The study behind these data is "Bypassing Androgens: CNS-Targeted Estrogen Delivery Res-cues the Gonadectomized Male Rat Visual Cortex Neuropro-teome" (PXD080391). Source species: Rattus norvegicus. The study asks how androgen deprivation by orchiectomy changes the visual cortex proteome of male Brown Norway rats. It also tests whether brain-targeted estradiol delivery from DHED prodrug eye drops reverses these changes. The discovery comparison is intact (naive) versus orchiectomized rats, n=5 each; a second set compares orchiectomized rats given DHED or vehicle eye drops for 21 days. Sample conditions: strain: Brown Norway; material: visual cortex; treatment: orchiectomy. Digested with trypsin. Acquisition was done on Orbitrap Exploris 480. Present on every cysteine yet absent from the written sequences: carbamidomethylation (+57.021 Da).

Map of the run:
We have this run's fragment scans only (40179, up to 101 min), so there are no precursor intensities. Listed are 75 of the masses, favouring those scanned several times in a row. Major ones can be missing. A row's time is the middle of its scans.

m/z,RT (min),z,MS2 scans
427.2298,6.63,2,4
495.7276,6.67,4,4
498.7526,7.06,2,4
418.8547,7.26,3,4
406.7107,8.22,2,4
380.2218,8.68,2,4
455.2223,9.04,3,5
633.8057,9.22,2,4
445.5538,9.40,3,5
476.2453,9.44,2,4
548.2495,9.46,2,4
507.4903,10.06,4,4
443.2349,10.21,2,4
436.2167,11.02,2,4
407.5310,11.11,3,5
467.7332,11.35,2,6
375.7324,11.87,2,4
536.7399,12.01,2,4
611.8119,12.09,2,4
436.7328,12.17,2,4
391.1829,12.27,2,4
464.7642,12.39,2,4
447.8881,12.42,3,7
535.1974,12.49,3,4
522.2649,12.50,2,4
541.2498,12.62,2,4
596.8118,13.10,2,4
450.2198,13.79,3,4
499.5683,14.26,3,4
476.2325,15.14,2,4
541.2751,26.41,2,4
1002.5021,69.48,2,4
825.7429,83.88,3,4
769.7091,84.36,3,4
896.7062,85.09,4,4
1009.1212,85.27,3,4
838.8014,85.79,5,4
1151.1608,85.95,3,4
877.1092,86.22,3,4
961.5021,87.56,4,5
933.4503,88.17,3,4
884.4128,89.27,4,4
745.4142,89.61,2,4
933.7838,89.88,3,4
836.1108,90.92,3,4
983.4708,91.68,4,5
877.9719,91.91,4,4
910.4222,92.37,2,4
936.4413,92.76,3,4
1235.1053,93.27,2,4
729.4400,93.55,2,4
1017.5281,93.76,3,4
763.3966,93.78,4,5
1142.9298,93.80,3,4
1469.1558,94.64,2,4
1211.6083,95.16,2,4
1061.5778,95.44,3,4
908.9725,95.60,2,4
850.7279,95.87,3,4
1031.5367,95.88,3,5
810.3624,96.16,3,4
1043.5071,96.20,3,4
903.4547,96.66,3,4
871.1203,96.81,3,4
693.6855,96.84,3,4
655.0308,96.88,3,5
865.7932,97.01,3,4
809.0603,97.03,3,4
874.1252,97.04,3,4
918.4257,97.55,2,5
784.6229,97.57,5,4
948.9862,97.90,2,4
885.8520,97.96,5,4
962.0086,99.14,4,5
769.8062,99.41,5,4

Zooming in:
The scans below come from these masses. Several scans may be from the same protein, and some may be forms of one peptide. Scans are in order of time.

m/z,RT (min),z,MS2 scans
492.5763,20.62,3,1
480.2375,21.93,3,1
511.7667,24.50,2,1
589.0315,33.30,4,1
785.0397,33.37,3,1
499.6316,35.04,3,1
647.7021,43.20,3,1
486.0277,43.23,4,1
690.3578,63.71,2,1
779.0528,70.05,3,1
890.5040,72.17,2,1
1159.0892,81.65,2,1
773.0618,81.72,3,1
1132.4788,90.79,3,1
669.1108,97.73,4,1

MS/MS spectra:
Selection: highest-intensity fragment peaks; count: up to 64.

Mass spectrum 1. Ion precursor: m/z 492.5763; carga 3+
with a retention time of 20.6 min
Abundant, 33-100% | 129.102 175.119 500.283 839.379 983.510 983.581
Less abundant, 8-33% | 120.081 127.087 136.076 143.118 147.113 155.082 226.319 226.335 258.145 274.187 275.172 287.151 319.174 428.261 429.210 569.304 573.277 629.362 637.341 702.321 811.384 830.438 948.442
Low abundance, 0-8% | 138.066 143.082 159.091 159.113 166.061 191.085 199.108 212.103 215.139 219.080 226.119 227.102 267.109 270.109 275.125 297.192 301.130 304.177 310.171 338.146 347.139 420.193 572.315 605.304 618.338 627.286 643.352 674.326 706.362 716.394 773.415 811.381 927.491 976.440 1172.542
Assignment: FRPGDEHHPEVR, very strong
Peaks accounted for: 175.12 y1 | 274.19 y2 | 500.28 y4 | 637.34 y5 | 319.17 y5 2+ | 1172.54 y10 | 304.18 b2 | 573.28 b5 | 702.32 b6 | 839.38 b7 | 420.19 b7 2+ | 976.44 b8 | 310.17 y5-H2O 2+ | 287.15 b2-NH3 | 674.33 a6 | 811.38 a7 | 948.44 a8 | 270.11 PGD internal | 120.08 imm(F)

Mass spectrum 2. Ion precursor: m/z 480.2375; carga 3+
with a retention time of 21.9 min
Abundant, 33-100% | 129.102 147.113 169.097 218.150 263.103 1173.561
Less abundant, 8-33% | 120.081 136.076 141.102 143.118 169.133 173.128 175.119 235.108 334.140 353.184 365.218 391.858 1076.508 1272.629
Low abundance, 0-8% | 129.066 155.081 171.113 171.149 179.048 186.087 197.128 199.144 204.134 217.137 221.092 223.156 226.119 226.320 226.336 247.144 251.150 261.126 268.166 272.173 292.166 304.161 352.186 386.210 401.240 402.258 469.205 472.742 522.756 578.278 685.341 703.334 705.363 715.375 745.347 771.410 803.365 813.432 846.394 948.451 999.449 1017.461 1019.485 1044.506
Assignment: AVTPSHTGAPTDER, strong
Peaks accounted for: 175.12 y1 | 304.16 y2 | 745.35 y7 | 846.39 y8 | 171.11 b2 | 143.12 a2

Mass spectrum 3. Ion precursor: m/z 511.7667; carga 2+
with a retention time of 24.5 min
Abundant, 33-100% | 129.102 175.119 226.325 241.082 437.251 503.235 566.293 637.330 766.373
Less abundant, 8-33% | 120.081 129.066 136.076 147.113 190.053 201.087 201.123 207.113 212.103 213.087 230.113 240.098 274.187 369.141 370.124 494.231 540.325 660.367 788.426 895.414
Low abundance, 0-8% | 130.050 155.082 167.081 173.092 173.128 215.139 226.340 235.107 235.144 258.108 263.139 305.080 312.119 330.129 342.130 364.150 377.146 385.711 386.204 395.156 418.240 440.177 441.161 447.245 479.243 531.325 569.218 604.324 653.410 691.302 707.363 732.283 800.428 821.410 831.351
Assignment: SFQELKDR, strong
Peaks accounted for: 175.12 y1 | 418.24 y3 | 531.33 y4 | 660.37 y5 | 788.43 y6 | 235.11 b2 | 385.71 y6-H2O 2+ | 386.20 y6-NH3 2+ | 207.11 a2 | 120.08 imm(F)
Apparently also in the isolation window: QEEAEYVR, 2+, precursor 512.24. Ions: 258.11 b2 | 274.19 y2 | 437.25 y3 | 566.29 y4 | 637.33 y5 | 766.37 y6 | 895.41 y7

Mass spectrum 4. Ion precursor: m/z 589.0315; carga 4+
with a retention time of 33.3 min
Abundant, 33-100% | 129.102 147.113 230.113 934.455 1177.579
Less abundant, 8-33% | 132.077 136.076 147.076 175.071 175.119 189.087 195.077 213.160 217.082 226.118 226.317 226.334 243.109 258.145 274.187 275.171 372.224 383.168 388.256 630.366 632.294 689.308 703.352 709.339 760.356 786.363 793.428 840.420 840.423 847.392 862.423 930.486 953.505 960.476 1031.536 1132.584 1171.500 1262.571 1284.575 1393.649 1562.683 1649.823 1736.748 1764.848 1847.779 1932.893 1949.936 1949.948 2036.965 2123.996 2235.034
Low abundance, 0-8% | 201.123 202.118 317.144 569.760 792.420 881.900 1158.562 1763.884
Assignment: TQSSGQDGRPQEELHAEDLQK, very strong
Peaks accounted for: 147.11 y1 | 275.17 y2 | 388.26 y3 | 840.42 y7 | 953.51 y8 | 1649.82 y14 | 1764.85 y15 | 1949.94 y17 | 2036.97 y18 | 2124.00 y19 | 230.11 b2 | 317.14 b3 | 129.10 y1-H2O | 258.15 y2-NH3 | 1932.89 y17-NH3 | 2235.03 y20-NH3 | 202.12 a2

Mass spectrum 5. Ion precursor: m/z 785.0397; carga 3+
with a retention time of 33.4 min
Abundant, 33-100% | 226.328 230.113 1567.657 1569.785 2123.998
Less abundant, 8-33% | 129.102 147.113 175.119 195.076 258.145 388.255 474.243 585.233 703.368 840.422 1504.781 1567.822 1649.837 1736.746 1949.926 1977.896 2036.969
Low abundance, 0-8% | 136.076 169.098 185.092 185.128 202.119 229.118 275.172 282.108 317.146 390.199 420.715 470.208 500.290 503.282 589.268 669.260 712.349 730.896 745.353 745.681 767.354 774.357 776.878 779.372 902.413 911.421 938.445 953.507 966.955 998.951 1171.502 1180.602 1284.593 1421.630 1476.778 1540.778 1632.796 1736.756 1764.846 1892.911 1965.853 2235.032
Same neutral mass as scan 4, at another charge and at about the same time. Recurring here: that scan's y3, y7, y8, y14, y15, y17, y18 and y19.
Assignment: TQSSGQDGRPQEELHAEDLQK, very strong
Peaks accounted for: 147.11 y1 | 275.17 y2 | 388.26 y3 | 503.28 y4 | 703.37 y6 | 840.42 y7 | 420.72 y7 2+ | 953.51 y8 | 1649.84 y14 | 1764.85 y15 | 1892.91 y16 | 1949.93 y17 | 2036.97 y18 | 2124.00 y19 | 230.11 b2 | 317.15 b3 | 1965.85 b18 | 129.10 y1-H2O | 258.15 y2-NH3 | 1632.80 y14-NH3 | 938.45 y16-NH3 2+ | 966.96 y17-NH3 2+ | 2235.03 y20-NH3 | 202.12 a2 | 779.37 precursor-NH3 3+

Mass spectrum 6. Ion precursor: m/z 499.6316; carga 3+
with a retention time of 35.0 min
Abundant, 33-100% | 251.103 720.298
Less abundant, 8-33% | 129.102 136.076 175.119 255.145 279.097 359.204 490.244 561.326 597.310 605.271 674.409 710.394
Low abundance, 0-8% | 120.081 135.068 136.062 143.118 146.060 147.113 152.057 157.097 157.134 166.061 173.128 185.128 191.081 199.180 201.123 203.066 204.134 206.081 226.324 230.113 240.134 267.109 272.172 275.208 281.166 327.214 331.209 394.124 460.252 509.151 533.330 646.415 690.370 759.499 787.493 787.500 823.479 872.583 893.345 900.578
Assignment: GLRPHLLIHEGVR, very strong
Peaks accounted for: 175.12 y1 | 331.21 y3 | 460.25 y4 | 597.31 y5 | 710.39 y6 | 823.48 y7 | 327.21 b3 | 561.33 b5 | 281.17 b5 2+ | 674.41 b6 | 787.49 b7 | 900.58 b8 | 143.12 a2 | 533.33 a5 | 646.42 a6 | 759.50 a7 | 872.58 a8
Apparently also in the isolation window: DYDDMSPR, 2+, precursor 499.70. Ions: 272.17 y2 | 279.10 b2 | 359.20 y3 | 394.12 b3 | 490.24 y4 | 509.15 b4 | 605.27 y5 | 720.30 y6

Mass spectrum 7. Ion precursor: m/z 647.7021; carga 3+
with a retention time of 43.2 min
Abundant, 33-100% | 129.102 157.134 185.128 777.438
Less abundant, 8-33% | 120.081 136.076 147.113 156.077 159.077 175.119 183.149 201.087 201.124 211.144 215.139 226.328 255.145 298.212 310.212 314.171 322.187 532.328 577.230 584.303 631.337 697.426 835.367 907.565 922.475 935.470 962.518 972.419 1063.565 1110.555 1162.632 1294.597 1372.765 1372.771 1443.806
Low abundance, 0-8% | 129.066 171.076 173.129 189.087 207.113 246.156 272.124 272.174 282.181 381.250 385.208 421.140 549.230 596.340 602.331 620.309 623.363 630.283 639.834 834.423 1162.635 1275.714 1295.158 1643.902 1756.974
Assignment: AILAEAPLVTGQPGPGHGKK, very strong
Peaks accounted for: 147.11 y1 | 623.36 y6 | 777.44 y8 | 962.52 y10 | 1063.57 y11 | 1162.63 y12 | 1275.71 y13 | 1372.77 y14 | 1443.81 y15 | 1756.97 y18 | 185.13 b2 | 298.21 b3 | 129.10 y1-H2O | 255.15 y5-NH3 2+ | 157.13 a2 | 159.08 TG internal | 173.13 VT-CO internal | 183.15 PL-CO internal | 201.09 AE internal | 201.12 VT internal | 211.14 PL internal | 272.12 AEA internal | 282.18 APL internal | 310.21 PLV internal | 314.17 LAE internal | 381.25 APLV internal | 385.21 LAEA internal | 596.34 PLVTGQ internal

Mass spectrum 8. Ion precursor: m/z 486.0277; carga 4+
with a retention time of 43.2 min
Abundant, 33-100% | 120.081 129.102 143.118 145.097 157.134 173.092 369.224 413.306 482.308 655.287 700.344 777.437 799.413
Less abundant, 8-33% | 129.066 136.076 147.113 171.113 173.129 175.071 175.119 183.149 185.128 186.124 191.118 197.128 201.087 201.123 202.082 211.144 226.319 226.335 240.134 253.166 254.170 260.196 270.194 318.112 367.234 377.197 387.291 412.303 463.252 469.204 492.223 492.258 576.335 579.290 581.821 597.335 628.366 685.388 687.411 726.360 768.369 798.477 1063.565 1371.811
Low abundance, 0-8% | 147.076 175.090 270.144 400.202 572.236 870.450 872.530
The same neutral mass as scan 7, in a different charge state and at about the same time. Recurring here: that scan's b2, y1, y8 and y11.
Assignment: AILAEAPLVTGQPGPGHGKK, strong
Peaks accounted for: 147.11 y1 | 777.44 y8 | 1063.57 y11 | 581.82 y12 2+ | 185.13 b2 | 129.10 y1-H2O | 157.13 a2
Apparently also in the isolation window: NSLYDMAR, 2+, precursor 485.23. Ions: 175.12 y1 | 202.08 b2 | 377.20 y3 | 492.22 y4 | 655.29 y5 | 768.37 y6

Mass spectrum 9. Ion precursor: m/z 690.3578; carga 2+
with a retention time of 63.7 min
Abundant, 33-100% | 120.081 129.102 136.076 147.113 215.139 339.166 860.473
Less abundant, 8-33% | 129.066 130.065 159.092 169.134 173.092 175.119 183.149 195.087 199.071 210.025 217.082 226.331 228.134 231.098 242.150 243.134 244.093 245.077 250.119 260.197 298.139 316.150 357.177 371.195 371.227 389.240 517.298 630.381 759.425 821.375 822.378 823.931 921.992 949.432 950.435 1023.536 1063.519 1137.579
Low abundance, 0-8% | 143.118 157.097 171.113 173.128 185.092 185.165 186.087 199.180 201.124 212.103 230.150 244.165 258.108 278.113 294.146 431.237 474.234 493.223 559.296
Assignment: ELNYTELQELK, very strong
Peaks accounted for: 147.11 y1 | 260.20 y2 | 389.24 y3 | 517.30 y4 | 630.38 y5 | 759.43 y6 | 860.47 y7 | 1023.54 y8 | 1137.58 y9 | 243.13 b2 | 357.18 b3 | 129.10 y1-H2O | 371.23 y3-H2O | 339.17 b3-H2O | 215.14 a2 | 228.13 LN internal | 231.10 TE internal | 242.15 LQ internal | 250.12 NY-CO internal | 258.11 QE internal | 278.11 NY internal | 371.20 ELQ internal | 136.08 imm(Y)

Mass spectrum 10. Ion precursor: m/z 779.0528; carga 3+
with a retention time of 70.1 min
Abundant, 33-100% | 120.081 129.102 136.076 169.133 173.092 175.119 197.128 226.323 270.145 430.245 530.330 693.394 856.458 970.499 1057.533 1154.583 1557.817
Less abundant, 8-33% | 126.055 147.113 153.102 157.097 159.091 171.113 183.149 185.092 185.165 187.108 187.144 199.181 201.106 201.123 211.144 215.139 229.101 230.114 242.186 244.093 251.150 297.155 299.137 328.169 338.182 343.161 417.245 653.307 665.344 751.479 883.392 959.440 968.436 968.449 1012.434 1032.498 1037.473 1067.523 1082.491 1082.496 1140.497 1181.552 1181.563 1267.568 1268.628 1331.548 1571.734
Assignment: VPMVSLHSTDNPSNYYILER, very strong
Peaks accounted for: 175.12 y1 | 417.25 y3 | 530.33 y4 | 693.39 y5 | 856.46 y6 | 970.50 y7 | 1057.53 y8 | 1154.58 y9 | 1268.63 y10 | 1571.73 y13 | 197.13 b2 | 328.17 b3 | 1067.52 b10 | 1181.56 b11 | 169.13 a2 | 299.14 NPS internal | 338.18 SLH internal | 665.34 PMVSLH internal | 136.08 imm(Y)

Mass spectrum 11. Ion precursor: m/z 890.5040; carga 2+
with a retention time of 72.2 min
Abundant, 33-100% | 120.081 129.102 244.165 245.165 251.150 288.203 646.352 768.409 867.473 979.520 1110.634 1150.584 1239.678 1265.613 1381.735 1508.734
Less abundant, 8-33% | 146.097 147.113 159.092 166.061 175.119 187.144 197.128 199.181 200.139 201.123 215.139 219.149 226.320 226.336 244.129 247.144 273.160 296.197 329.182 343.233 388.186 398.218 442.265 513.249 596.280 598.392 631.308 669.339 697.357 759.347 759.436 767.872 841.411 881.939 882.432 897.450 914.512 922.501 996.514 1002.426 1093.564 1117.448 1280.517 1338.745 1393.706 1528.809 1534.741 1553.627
Assignment: ITVQVEPVCGVGVVVPK, very strong
Peaks accounted for: 147.11 y1 | 244.17 y2 | 343.23 y3 | 598.39 y6 | 914.51 y9 | 1110.63 y11 | 1239.68 y12 | 1338.75 y13 | 215.14 b2 | 442.27 b4 | 129.10 y1-H2O | 197.13 b2-H2O | 296.20 b3-H2O | 187.14 a2 | 329.18 TVQ internal | 513.25 PVCGV internal

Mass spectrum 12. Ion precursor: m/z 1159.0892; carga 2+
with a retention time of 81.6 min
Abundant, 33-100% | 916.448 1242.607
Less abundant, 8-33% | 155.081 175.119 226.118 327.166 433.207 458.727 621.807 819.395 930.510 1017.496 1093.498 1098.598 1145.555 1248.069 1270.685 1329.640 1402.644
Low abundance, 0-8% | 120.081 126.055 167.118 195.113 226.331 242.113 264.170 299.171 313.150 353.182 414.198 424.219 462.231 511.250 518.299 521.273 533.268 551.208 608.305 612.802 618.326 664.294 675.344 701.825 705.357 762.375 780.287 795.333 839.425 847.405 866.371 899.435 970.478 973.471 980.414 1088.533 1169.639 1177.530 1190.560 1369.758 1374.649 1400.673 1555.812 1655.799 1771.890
Assignment: LGFDISEGEVTAPAPATCQILK, strong
Peaks accounted for: 930.51 y8 | 1098.60 y10 | 1169.64 y11 | 1270.69 y12 | 1369.76 y13 | 1555.81 y15 | 1771.89 y17 | 433.21 b4 | 762.38 b7 | 819.40 b8 | 120.08 imm(F)

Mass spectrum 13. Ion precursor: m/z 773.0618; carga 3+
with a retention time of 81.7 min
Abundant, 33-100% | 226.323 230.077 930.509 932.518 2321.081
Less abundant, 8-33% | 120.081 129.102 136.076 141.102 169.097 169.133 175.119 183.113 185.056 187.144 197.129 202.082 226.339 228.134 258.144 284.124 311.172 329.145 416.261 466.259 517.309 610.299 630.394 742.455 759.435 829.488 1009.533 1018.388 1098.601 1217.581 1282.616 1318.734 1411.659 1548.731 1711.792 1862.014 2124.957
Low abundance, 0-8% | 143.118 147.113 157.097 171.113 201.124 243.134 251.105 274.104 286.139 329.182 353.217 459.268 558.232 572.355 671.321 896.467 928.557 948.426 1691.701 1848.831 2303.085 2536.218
Assignment: LGFDISEGEVTAPAPATCQILK, strong
Peaks accounted for: 147.11 y1 | 187.14 y3 2+ | 930.51 y8 | 1098.60 y10 | 171.11 b2 | 948.43 b9 | 129.10 y1-H2O | 143.12 a2 | 120.08 imm(F)
Apparently also in the isolation window: DNVAGVTLPVFEHYHEGTDSYELTGLAR, 4+, precursor 773.37. Ions: 175.12 y1 | 230.08 b2 | 329.15 b3 | 416.26 y4 | 517.31 y5 | 630.39 y6 | 759.44 y7 | 1009.53 y9 | 1548.73 y14 | 1711.79 y15 | 2124.96 y18 | 2321.08 y20

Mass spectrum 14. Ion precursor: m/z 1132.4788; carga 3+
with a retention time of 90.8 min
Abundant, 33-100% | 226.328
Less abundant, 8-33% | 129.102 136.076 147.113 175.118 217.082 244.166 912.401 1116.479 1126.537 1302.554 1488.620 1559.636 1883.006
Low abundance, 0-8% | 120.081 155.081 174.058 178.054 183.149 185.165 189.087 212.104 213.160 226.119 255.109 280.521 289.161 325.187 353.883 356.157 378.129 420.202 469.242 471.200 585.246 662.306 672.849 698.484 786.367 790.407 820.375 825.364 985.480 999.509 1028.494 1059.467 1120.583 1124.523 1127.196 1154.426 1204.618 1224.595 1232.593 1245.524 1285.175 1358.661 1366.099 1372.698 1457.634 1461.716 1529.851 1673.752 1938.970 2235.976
Assignment: SEFDDIDMSNPNCVVIADAGEGFSYQNMNR, strong
Peaks accounted for: 175.12 y1 | 289.16 y2 | 420.20 y3 | 662.31 y5 | 825.36 y6 | 912.40 y7 | 1059.47 y8 | 1116.48 y9 | 1245.52 y10 | 1302.55 y11 | 1488.62 y13 | 1559.64 y14 | 217.08 b2 | 1154.43 b10 | 189.09 a2 | 378.13 FDD internal | 471.20 PNCV internal | 120.08 imm(F) | 136.08 imm(Y)

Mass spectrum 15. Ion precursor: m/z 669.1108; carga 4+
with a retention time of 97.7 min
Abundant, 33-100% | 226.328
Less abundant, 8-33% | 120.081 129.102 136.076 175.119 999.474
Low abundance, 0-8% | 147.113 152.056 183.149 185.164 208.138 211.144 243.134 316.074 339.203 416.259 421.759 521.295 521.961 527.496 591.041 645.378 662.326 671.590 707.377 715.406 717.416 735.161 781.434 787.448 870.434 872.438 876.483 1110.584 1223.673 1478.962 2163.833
Assignment: ILHIDDYELPLQLSFPKDFLEK, strong
Peaks accounted for: 147.11 y1 | 876.48 y7 | 1110.58 y9 | 1223.67 y10 | 781.43 y13 2+ | 521.30 y13 3+ | 707.38 b6 | 870.43 b7 | 999.47 b8 | 129.10 y1-H2O | 339.20 PLQ internal | 120.08 imm(F) | 136.08 imm(Y)

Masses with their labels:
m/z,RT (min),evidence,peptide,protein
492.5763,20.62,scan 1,FRPGDEHHPEVR,Lhpp
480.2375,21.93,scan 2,AVTPSHTGAPTDER,a variant or close relative of Pip5k1c
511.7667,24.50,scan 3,SFQELKDR,Olfm2
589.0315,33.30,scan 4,TQSSGQDGRPQEELHAEDLQK,Pip5k1c
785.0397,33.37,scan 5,TQSSGQDGRPQEELHAEDLQK,Pip5k1c
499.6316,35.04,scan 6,GLRPHLLIHEGVR,Lhpp
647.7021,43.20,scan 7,AILAEAPLVTGQPGPGHGKK,Pip5k1c
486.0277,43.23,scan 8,AILAEAPLVTGQPGPGHGKK,Pip5k1c
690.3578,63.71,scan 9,ELNYTELQELK,Tbc1d24
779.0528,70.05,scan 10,VPMVSLHSTDNPSNYYILER,Dpp10
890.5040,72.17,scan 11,ITVQVEPVCGVGVVVPK,Pip5k1c
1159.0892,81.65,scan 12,LGFDISEGEVTAPAPATCQILK,Lhpp
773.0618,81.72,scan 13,LGFDISEGEVTAPAPATCQILK,Lhpp
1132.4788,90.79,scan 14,SEFDDIDMSNPNCVVIADAGEGFSYQNMNR,Lhpp
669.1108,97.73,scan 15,ILHIDDYELPLQLSFPKDFLEK,Dpp10

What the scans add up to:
- Scans 1, 6, 12, 13 and 14: 4 peptides of Phospholysine phosphohistidine inorganic pyrophosphate phosphatase (Lhpp, Q5I0D5). These scans cover residues 71-92, 95-137 and 238-249 of its 270 residues.
- Scans 2, 4, 5, 7, 8 and 11: 4 peptides of Phosphatidylinositol 4-phosphate 5-kinase type-1 gamma (Pip5k1c, Q5I6B8) or of its close relatives.
- Scans 10 and 15: 2 peptides of Inactive dipeptidyl peptidase 10 (Dpp10, Q6Q629). These scans cover residues 498-517 and 537-558 of its 796 residues.